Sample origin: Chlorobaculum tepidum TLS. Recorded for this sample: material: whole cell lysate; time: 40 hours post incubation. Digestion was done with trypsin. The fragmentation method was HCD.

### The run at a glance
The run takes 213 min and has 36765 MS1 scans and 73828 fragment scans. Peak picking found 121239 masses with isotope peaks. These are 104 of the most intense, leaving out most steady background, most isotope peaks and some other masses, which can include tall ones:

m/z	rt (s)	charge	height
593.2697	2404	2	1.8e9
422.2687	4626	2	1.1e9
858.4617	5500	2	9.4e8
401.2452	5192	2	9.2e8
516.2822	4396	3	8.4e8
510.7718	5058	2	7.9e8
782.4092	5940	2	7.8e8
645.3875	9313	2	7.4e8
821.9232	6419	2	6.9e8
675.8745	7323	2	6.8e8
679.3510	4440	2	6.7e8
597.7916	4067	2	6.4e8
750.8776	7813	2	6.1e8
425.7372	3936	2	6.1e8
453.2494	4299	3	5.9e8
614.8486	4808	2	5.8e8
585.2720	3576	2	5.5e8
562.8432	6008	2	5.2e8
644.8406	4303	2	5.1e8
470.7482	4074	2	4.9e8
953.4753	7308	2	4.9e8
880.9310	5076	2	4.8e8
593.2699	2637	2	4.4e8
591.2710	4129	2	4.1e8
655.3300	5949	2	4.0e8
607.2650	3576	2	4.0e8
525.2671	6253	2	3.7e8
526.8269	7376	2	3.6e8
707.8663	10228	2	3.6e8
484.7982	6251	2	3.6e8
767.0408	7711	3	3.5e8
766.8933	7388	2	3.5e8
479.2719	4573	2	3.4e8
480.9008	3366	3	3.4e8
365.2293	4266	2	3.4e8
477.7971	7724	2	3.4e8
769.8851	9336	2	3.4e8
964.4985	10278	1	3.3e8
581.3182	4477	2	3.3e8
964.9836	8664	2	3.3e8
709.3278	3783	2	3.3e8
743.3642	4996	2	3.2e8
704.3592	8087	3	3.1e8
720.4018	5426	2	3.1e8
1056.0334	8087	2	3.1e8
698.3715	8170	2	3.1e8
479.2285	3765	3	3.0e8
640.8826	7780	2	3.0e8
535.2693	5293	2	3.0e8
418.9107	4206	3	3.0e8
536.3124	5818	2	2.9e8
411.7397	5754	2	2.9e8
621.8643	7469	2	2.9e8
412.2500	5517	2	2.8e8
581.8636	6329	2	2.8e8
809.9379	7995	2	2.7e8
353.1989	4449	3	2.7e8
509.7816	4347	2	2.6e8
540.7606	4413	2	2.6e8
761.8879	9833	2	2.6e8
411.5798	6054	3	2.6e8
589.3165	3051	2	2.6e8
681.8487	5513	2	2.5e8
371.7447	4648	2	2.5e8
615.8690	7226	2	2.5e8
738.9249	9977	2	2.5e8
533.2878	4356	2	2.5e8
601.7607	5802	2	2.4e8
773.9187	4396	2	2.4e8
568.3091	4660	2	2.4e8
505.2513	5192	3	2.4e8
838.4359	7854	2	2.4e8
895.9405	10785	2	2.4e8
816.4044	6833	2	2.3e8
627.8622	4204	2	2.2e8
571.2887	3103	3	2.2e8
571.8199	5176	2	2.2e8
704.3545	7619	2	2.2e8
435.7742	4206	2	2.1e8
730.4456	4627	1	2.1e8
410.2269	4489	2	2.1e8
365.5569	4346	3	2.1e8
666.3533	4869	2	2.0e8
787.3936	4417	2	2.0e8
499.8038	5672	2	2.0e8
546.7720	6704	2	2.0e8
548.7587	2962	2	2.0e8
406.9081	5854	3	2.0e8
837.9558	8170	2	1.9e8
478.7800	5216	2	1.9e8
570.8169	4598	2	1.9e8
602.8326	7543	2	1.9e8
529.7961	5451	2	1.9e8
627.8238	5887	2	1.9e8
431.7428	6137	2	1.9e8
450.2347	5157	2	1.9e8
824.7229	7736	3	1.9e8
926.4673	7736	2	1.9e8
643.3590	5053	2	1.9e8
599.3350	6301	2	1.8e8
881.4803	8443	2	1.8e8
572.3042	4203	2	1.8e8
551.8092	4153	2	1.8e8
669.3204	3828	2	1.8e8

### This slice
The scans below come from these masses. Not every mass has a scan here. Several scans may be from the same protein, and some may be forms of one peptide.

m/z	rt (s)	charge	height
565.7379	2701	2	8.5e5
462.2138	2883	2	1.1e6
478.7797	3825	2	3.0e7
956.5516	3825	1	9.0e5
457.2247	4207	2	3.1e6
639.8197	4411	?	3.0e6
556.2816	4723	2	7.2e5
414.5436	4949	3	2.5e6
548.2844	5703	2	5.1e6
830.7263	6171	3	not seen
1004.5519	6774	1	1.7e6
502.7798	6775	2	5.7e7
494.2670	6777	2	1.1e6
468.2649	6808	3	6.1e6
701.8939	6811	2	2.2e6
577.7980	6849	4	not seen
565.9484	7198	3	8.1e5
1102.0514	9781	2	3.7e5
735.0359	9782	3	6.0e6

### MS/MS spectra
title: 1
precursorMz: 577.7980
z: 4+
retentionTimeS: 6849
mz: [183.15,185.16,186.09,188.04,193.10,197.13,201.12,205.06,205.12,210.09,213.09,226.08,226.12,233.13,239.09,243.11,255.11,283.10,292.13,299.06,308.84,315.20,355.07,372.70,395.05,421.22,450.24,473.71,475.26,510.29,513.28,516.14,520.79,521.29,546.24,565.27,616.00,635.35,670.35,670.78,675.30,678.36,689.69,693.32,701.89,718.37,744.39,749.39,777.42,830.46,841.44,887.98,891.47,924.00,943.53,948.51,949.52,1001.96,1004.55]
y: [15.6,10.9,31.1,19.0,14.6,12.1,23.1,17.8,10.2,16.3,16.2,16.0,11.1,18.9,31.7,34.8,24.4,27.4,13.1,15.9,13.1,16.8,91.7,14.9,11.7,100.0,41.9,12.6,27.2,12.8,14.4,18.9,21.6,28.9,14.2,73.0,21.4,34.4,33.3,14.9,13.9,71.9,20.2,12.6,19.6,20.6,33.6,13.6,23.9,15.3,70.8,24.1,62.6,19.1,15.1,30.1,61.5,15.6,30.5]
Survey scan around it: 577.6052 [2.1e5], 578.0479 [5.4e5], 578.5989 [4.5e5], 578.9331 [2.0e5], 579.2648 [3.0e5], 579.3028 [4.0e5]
Peptide candidates:
* GNAGYADEKGVNKLNVLDFQR: 99%
Protein: 1,4-dihydroxy-2-naphthoyl-CoA synthase (menB, Q8KBE2)
Matched peaks: 565.27 y4; 678.36 y5; 891.47 y7; 450.24 y3; 243.11 b3; 670.35 y17+++; 1004.55 y8; 283.10 b4-NH3; 887.98 y15++; 777.42 y6; 616.00 y16+++; 701.89 y12++; 226.08 b3-NH3; 830.46 y14++; 292.13 internal-AGY

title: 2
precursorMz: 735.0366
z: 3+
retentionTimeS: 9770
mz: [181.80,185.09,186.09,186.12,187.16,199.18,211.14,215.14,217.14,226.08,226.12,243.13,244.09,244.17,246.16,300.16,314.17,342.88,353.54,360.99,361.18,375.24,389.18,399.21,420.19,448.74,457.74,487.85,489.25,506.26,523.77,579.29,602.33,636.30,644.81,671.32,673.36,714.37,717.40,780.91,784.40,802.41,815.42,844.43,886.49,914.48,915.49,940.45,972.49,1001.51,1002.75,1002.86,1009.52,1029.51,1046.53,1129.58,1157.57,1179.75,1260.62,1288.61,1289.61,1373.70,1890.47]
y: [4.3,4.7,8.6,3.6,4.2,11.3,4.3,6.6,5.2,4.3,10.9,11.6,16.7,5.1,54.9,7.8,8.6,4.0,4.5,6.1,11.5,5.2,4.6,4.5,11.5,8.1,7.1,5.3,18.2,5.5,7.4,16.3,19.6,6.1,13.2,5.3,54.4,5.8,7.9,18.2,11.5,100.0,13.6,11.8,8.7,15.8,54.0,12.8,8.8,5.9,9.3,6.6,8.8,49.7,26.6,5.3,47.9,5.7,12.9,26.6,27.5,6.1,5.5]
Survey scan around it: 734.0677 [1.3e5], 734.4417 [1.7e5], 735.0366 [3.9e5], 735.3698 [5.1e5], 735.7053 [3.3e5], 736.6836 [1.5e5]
Peptide candidates:
* NAFRPQTVDQMIEALQDAR: 99%
Protein: 1,4-dihydroxy-2-naphthoyl-CoA synthase (menB, Q8KBE2)
Matched peaks: 802.41 y7; 246.16 y2; 673.36 y6; 915.49 y8; 1029.51 b9; 1157.57 b10; 1289.61 y11; 1288.61 b11; 1046.53 y9; 602.33 y5; 489.25 b4; 244.09 internal-DQ; 579.29 b10++; 914.48 b8; 815.42 b7; 644.81 b11++; 1260.62 a11; 243.13 internal-IE; 361.18 y3; 784.40 y7-H2O; 226.12 internal-PQ; 1009.52 y17++; 886.49 a8; 186.09 b2; 314.17 internal-IEA; 448.74 b8-H2O++; 523.77 y9++; 457.74 b8++; 215.14 internal-IE-CO; 636.30 b11-NH3++; 1001.51 a9; 714.37 b6; 506.26 b9-H2O++; 1129.58 a10; 399.21 b7-H2O++

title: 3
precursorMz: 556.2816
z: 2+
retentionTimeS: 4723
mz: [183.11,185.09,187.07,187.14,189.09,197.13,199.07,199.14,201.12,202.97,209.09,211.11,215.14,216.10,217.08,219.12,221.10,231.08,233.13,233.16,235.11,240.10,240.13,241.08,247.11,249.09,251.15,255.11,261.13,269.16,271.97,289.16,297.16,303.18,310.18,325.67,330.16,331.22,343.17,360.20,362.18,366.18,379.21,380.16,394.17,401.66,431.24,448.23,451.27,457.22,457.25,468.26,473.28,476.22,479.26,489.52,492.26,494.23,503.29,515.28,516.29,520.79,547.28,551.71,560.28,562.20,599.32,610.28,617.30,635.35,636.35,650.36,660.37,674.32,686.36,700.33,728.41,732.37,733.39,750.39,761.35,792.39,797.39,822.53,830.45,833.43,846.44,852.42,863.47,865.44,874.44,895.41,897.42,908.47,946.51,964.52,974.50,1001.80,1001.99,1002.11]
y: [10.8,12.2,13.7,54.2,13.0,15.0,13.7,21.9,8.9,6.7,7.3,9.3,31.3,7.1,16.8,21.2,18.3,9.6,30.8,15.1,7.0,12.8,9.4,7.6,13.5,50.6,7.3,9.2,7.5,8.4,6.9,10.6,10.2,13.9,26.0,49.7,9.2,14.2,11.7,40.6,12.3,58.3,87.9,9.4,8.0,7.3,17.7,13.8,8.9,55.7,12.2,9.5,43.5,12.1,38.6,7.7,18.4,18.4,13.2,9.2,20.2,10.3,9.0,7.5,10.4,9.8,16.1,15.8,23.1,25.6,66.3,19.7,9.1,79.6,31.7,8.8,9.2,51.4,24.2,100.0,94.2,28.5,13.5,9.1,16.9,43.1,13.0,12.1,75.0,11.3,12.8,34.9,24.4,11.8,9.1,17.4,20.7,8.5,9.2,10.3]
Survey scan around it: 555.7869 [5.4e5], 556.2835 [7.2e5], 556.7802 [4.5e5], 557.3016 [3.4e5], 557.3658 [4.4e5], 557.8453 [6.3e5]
Peptide candidates:
* M(ox)TLNYLANR: 99%
Protein: Oxidoreductase, FAD-binding (CT1139, Q8KDB5)
Matched peaks: 750.39 y6; 863.47 y7; 636.35 y5; 249.09 b2; 473.28 y4; 360.20 y3; 221.10 a2; 964.52 y8; 846.44 y7-NH3; 362.18 b3; 185.09 b2-CH4SO; 343.17 y3-NH3; 289.16 y2; 231.08 b2-H2O; 946.51 y8-H2O; 547.28 prec-H2O++

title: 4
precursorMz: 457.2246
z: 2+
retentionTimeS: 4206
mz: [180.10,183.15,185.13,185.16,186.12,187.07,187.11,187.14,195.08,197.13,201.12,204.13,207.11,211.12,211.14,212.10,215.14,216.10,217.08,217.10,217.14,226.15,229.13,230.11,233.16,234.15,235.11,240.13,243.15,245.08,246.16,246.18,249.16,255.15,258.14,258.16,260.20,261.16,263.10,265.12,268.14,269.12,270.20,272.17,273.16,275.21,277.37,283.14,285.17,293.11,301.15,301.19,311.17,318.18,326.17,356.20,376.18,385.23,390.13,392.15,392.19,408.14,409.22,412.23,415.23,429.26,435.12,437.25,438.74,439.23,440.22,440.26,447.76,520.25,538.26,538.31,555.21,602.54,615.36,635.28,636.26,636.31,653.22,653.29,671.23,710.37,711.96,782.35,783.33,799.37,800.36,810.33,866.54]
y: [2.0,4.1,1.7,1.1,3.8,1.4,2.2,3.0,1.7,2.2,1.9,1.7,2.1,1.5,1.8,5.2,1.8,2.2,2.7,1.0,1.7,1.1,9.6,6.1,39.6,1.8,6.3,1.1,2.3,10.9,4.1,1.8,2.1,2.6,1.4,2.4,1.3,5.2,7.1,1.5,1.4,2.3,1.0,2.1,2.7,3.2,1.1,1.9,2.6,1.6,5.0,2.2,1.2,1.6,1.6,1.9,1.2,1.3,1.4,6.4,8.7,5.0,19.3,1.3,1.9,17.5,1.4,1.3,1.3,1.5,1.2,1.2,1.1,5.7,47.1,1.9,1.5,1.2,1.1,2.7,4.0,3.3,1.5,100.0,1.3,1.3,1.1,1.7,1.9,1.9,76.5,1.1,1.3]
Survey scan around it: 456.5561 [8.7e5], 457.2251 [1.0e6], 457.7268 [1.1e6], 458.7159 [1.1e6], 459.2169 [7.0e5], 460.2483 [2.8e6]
Peptide candidates:
* IFDEYAR: 99%
Protein: BchE/P-methylase family (CT1697, Q8KBT5)
Matched peaks: 653.29 y5; 800.36 y6; 538.26 y4; 233.16 a2; 409.22 y3; 245.08 internal-DE; 229.13 y2-NH3; 392.19 y3-NH3; 263.10 internal-FD; 392.15 internal-FDE; 235.11 internal-YA; 520.25 y4-H2O; 261.16 b2; 408.14 internal-DEY; 246.16 y2; 636.26 y5-NH3; 217.08 internal-DE-CO; 635.28 y5-H2O; 207.11 internal-YA-CO; 783.33 y6-NH3; 782.35 y6-H2O; 293.11 internal-EY; 555.21 internal-FDEY; 265.12 internal-EY-CO; 376.18 b3

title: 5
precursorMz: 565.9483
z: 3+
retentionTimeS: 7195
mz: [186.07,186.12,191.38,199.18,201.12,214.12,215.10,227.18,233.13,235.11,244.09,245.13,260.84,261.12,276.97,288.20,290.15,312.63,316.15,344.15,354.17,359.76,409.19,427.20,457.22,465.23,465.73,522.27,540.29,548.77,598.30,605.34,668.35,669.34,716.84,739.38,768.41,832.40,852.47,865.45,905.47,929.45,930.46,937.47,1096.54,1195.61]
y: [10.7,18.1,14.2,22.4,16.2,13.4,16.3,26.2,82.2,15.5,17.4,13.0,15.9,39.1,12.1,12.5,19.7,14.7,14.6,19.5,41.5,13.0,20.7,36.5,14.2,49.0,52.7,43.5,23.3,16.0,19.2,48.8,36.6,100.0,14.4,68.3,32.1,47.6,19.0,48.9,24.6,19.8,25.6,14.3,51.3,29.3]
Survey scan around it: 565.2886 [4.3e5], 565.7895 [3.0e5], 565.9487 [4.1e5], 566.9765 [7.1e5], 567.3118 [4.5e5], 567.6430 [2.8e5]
Peptide candidates:
* SAENVVDEIAQLHDR: 99%
Protein: BchE/P-methylase family (CT1697, Q8KBT5)
Matched peaks: 739.38 y6; 1096.54 y9; 668.35 y5; 427.20 y3; 1195.61 y10; 540.29 y4; 290.15 y2; 344.15 internal-VDE; 598.30 y10++; 852.47 y7; 548.77 y9++
Looks chimeric with: SLPYFIM(ox)SR [z=2] - 201.12 b2; 409.19 y3; 522.27 y4; 669.34 y5; 832.40 y6; 929.45 y7

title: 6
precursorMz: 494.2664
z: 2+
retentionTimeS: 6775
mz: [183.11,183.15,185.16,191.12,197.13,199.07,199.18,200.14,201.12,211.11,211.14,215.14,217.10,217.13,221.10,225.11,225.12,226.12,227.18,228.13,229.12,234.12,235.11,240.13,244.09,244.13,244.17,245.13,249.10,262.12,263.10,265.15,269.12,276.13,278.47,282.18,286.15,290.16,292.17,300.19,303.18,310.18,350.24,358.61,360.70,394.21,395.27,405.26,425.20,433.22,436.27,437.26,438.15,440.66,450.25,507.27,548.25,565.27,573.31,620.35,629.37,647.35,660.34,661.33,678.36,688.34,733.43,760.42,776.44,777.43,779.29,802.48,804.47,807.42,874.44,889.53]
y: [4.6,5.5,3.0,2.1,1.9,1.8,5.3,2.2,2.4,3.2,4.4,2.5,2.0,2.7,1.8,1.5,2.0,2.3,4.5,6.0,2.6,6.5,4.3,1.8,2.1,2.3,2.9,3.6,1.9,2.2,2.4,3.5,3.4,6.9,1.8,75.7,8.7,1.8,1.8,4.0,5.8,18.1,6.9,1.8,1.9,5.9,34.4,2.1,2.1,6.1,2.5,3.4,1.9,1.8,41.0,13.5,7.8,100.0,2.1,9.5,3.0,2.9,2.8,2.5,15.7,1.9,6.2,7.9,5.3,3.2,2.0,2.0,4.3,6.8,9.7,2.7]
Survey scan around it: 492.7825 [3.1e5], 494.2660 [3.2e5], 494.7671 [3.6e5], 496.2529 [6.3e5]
Against scan 1, this peptide measures about 1320.64 Da lighter. Recurring here: scan 1's y3, y4, y5 and y6.
Peptide candidates:
* LN(-nh3)VLDFQR: 70%
Protein: 1,4-dihydroxy-2-naphthoyl-CoA synthase (menB, Q8KBE2), if the peptide is right
Matched peaks: 565.27 y4; 282.18 a3; 450.25 y3; 310.18 b3; 678.36 y5; 874.44 y7; 286.15 y2-NH3; 548.25 y4-NH3; 276.13 internal-FQ; 433.22 y3-NH3; 303.18 y2; 183.11 a2; 235.11 internal-DF-CO; 211.11 b2; 777.43 y6; 660.34 y5-H2O; 229.12 internal-LD; 661.33 y5-NH3; 201.12 internal-LD-CO; 263.10 internal-DF; 425.20 internal-N(-nh3)VLD; 292.17 b3-H2O

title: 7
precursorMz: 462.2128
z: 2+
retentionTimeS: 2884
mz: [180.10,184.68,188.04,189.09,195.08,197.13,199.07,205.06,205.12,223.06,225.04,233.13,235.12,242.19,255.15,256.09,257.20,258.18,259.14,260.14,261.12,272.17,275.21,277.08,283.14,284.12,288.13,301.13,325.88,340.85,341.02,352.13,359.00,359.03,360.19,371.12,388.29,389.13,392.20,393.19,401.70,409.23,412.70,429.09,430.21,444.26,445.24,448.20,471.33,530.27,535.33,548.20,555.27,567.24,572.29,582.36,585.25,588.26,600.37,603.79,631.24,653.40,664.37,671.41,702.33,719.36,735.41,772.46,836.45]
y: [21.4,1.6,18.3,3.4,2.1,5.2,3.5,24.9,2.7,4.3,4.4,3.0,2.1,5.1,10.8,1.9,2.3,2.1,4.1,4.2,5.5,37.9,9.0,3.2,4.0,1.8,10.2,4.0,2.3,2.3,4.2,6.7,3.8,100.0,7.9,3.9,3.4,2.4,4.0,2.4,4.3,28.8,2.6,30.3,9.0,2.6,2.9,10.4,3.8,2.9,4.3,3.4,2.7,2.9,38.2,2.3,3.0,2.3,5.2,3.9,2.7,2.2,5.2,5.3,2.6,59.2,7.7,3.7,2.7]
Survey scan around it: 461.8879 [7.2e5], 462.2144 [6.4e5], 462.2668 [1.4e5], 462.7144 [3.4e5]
Peptide candidates:
* GM(ox)FYHPR: 99%
Protein: Oxidoreductase, FAD-binding (CT1139, Q8KDB5)
Matched peaks: 719.36 y5; 572.29 y4; 272.17 y2; 409.23 y3; 205.06 b2; 255.15 y2-NH3; 448.20 internal-FYH; 288.13 b3-CH4SO; 430.21 prec-CH4SO++; 360.19 y5++; 352.13 b3; 392.20 y3-NH3; 555.27 y4-NH3; 702.33 y5-NH3; 588.26 b5-CH4SO
Looks chimeric with: LM(ox)GDDTAEM(ox)IKK [z=3] - 275.21 y2; 388.29 y3; 535.33 y4; 548.20 b5; 664.37 y5; 735.41 y6; 836.45 y7

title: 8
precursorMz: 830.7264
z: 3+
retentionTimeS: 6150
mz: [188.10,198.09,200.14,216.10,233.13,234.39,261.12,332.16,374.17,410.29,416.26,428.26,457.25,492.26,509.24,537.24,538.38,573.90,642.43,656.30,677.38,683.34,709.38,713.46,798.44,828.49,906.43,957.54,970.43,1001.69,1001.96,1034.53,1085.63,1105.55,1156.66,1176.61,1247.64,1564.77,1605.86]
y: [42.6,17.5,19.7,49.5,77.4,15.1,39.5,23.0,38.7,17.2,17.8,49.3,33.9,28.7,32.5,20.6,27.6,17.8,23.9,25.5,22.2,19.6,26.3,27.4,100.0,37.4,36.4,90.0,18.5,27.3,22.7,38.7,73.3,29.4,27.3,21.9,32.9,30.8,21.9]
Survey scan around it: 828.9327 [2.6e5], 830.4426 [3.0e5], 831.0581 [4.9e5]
Peptide candidates: unidentified

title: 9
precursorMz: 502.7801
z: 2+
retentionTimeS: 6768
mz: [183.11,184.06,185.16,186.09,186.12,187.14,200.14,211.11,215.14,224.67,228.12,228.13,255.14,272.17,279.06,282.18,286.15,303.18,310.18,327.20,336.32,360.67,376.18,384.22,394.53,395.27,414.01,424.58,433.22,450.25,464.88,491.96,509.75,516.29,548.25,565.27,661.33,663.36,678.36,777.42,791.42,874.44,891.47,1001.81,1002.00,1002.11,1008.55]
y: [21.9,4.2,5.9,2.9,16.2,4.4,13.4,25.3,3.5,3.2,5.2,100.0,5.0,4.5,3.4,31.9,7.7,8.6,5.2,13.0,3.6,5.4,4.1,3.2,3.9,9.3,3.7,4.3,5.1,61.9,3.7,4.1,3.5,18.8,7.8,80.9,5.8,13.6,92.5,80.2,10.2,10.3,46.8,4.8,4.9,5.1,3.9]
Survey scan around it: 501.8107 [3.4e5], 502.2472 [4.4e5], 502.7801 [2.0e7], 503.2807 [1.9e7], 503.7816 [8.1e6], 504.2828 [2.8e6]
Against scan 1, this peptide measures about 1303.62 Da lighter. The peaks in common include scan 1's y3, y4, y5, y6 and y7.
Peptide candidates:
* LNVLDFQR: 99%
Protein: 1,4-dihydroxy-2-naphthoyl-CoA synthase (menB, Q8KBE2)
Matched peaks: 228.13 b2; 678.36 y5; 565.27 y4; 777.42 y6; 450.25 y3; 891.47 y7; 211.11 b2-NH3; 200.14 a2; 327.20 b3; 874.44 y7-NH3; 303.18 y2; 548.25 y4-NH3; 286.15 y2-NH3; 661.33 y5-NH3; 310.18 b3-NH3; 433.22 y3-NH3

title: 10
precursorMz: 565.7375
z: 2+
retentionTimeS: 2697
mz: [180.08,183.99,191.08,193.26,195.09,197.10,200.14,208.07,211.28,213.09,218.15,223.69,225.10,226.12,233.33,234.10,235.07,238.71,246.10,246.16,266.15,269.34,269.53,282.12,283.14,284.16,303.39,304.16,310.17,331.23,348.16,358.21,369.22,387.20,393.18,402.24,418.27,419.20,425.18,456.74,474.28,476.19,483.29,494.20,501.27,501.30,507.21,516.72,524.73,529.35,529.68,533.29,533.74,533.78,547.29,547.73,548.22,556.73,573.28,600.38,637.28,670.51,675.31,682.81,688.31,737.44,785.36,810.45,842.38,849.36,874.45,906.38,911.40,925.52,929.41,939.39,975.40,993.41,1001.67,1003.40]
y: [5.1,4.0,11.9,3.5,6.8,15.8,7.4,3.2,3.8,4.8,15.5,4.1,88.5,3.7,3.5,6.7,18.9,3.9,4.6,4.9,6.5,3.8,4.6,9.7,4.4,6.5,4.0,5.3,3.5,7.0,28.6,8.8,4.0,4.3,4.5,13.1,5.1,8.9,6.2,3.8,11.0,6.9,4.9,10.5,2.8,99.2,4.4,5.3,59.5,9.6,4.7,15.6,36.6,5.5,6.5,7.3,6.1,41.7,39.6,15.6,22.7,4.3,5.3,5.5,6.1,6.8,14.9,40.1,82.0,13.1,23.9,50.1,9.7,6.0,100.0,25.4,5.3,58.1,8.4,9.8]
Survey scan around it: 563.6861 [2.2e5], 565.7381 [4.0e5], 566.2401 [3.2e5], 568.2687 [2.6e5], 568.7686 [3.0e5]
Peptide candidates:
* HSGPDWM(ox)ER: 99%
Protein: Oxidoreductase, FAD-binding (CT1139, Q8KDB5)
Matched peaks: 929.41 y8-CH4SO; 225.10 b2; 842.38 y7-CH4SO; 993.41 y8; 906.38 y7; 556.73 prec-H2O++; 573.28 y4-CH4SO; 533.74 prec-CH4SO++; 637.28 y4; 197.10 a2; 785.36 y6-CH4SO; 849.36 y6; 494.20 b5; 282.12 b3; 476.19 b5-H2O; 425.18 y6++; 688.31 y5-CH4SO; 975.40 y8-H2O; 304.16 y2; 393.18 y6-CH4SO++; 387.20 y3-CH4SO

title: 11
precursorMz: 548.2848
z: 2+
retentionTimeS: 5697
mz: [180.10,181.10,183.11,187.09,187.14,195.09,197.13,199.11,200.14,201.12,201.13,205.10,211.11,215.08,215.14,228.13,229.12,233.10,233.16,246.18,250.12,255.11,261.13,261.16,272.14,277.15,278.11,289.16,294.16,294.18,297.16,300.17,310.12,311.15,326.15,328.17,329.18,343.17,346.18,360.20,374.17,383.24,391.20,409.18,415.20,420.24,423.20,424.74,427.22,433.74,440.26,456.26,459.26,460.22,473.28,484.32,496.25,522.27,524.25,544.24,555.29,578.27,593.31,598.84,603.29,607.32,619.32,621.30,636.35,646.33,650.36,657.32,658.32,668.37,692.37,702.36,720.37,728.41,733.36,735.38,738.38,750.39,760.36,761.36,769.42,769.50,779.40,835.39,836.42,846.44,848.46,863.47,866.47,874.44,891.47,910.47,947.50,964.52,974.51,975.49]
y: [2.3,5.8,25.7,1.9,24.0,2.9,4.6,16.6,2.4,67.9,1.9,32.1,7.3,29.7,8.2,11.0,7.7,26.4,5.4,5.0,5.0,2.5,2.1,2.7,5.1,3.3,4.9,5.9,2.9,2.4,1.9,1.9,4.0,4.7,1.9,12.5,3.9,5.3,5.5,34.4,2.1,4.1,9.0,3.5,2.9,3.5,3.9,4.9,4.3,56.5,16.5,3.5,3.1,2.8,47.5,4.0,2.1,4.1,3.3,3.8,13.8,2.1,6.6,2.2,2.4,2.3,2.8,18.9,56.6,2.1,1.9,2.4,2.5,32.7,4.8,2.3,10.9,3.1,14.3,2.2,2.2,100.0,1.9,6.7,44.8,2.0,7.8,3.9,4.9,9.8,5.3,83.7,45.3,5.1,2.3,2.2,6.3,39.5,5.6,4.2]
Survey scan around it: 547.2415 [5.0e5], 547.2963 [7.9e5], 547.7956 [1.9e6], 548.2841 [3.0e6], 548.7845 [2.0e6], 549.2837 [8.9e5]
Against scan 3, this peptide measures about 15.99 Da lighter. Shared peaks include scan 3's y2, y3, y4, y5, y6, y7 and y8. Shifted by that mass: that scan's b2 to 233.10, b3 to 346.18.
Peptide candidates:
* MTLNYLANR: 99%
Protein: Oxidoreductase, FAD-binding (CT1139, Q8KDB5)
Matched peaks: 750.39 y6; 863.47 y7; 636.35 y5; 473.28 y4; 964.52 y8; 360.20 y3; 205.10 a2; 215.08 b2-H2O; 233.10 b2; 187.14 internal-TL-CO; 733.36 y6-NH3; 328.17 b3-H2O; 228.13 internal-LN; 846.44 y7-NH3; 391.20 internal-LNY; 215.14 internal-TL; 947.50 y8-NH3; 289.16 y2; 346.18 b3; 343.17 y3-NH3; 272.14 y2-NH3; 250.12 internal-NY-CO; 278.11 internal-NY; 197.13 internal-TL-H2O; 329.18 internal-TLN; 456.26 y4-NH3; 277.15 internal-YL; 619.32 y5-NH3; 460.22 b4; 200.14 internal-LN-CO

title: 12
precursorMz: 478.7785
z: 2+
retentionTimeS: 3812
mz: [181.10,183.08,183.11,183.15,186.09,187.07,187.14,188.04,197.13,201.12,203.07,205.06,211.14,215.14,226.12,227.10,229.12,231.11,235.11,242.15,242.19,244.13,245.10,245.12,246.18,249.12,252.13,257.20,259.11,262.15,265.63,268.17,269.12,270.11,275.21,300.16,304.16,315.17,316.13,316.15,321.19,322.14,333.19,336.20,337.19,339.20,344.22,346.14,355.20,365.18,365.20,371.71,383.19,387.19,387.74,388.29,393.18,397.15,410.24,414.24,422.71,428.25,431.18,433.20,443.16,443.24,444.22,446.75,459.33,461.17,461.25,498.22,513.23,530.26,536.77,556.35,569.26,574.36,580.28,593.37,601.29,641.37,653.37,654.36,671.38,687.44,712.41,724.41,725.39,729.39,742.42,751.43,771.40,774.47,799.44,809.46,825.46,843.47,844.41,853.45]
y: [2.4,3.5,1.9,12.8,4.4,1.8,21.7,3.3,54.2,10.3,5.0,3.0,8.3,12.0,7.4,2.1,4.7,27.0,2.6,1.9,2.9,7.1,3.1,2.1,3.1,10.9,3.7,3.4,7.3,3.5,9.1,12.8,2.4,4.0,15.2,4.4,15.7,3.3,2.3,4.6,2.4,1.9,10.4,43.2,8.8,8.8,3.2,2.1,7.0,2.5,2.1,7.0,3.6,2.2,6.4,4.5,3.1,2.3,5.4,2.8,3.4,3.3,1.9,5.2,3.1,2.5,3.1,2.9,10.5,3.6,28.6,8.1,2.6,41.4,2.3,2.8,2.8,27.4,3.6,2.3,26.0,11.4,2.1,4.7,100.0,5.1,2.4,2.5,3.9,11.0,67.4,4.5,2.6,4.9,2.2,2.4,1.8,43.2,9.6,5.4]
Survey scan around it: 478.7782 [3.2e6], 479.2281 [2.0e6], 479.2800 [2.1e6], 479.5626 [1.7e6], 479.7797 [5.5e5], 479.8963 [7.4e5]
Peptide candidates:
* ITAPLQASR: 99%
Protein: Oxidoreductase, FAD-binding (CT1139, Q8KDB5)
Matched peaks: 671.38 y6; 742.42 y7; 197.13 b2-H2O; 843.47 y8; 336.20 y6++; 461.25 y4; 187.14 a2; 183.15 internal-PL-CO; 268.17 b3-H2O; 215.14 b2; 333.19 y3; 339.20 internal-PLQ; 211.14 internal-PL; 371.71 y7++; 410.24 internal-APLQ; 654.36 y6-NH3; 725.39 y7-NH3; 262.15 y2; 444.22 y4-NH3; 724.41 y7-H2O; 443.24 y4-H2O; 653.37 y6-H2O; 245.12 y2-NH3; 242.15 internal-LQ; 825.46 y8-H2O
Looks chimeric with: EFSDIDKAPEER [z=3] - 304.16 y2; 433.20 y3; 530.26 y4; 601.29 y5; 729.39 y6; 844.41 y7

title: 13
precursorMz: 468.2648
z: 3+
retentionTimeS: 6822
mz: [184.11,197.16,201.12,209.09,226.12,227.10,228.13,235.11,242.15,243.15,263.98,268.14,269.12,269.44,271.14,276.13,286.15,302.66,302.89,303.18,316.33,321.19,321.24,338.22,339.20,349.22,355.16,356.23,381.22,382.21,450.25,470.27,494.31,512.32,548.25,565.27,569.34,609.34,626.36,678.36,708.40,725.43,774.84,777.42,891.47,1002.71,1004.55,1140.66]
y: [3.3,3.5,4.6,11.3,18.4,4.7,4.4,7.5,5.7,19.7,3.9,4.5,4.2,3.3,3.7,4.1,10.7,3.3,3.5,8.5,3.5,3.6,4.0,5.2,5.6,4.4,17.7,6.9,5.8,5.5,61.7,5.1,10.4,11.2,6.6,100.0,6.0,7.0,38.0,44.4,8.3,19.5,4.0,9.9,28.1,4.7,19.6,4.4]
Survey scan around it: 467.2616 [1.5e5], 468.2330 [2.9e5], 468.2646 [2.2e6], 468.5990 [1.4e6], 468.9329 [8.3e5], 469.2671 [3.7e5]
Compared with scan 9, the neutral mass is about 398.23 Da heavier. Recurring here: that scan's y2, y3, y4, y5, y6 and y7. Shifted by that mass: that scan's b2 to 626.36 (b6 here), b3 to 725.43 (b7 here).
Peptide candidates:
* GVNKLNVLDFQR: 99%
Protein: 1,4-dihydroxy-2-naphthoyl-CoA synthase (menB, Q8KBE2)
Matched peaks: 565.27 y4; 450.25 y3; 678.36 y5; 626.36 b6; 891.47 y7; 243.15 a3; 1004.55 y8; 725.43 b7; 512.32 b5; 286.15 y2-NH3; 494.31 b5-H2O; 777.42 y6; 303.18 y2; 708.40 b7-NH3; 609.34 b6-NH3; 356.23 internal-NKL; 548.25 y4-NH3; 381.22 b4-H2O; 382.21 b4-NH3; 470.27 internal-NKLN; 228.13 internal-LN; 276.13 internal-FQ; 271.14 b3

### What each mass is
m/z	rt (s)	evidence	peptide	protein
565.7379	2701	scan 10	HSGPDWM(ox)ER	Oxidoreductase, FAD-binding (Q8KDB5)
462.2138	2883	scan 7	GM(ox)FYHPR	Oxidoreductase, FAD-binding (Q8KDB5)
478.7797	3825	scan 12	ITAPLQASR	Oxidoreductase, FAD-binding (Q8KDB5)
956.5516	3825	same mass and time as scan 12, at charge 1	ITAPLQASR	Oxidoreductase, FAD-binding (Q8KDB5)
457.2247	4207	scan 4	IFDEYAR	BchE/P-methylase family (Q8KBT5)
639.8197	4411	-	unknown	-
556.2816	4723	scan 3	M(ox)TLNYLANR	Oxidoreductase, FAD-binding (Q8KDB5)
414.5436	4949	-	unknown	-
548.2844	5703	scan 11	MTLNYLANR	Oxidoreductase, FAD-binding (Q8KDB5)
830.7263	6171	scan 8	unknown	-
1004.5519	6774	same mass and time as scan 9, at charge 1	LNVLDFQR	menB
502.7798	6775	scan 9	LNVLDFQR	menB
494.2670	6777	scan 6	LN(-nh3)VLDFQR (uncertain)	menB, if the peptide is right
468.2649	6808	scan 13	GVNKLNVLDFQR	menB
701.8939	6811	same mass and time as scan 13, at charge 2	GVNKLNVLDFQR	menB
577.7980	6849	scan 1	GNAGYADEKGVNKLNVLDFQR	menB
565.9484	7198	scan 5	SAENVVDEIAQLHDR	BchE/P-methylase family (Q8KBT5)
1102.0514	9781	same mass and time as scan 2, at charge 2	NAFRPQTVDQMIEALQDAR	menB
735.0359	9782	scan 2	NAFRPQTVDQMIEALQDAR	menB

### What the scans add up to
- Scans 1, 2, 9 and 13: 4 peptides of 1,4-dihydroxy-2-naphthoyl-CoA synthase (menB, Q8KBE2). These scans cover residues 55-73 and 101-121 of its 293 residues. Scan 6 may belong here too.
- Scans 3, 7, 10, 11 and 12: 4 peptides of Oxidoreductase, FAD-binding (CT1139, Q8KDB5). These scans cover residues 736-742, 821-829, 855-863 and 1139-1147 of its 1160 residues.
- Scans 4 and 5: 2 peptides of BchE/P-methylase family (CT1697, Q8KBT5). These scans cover residues 217-231 and 377-383 of its 602 residues.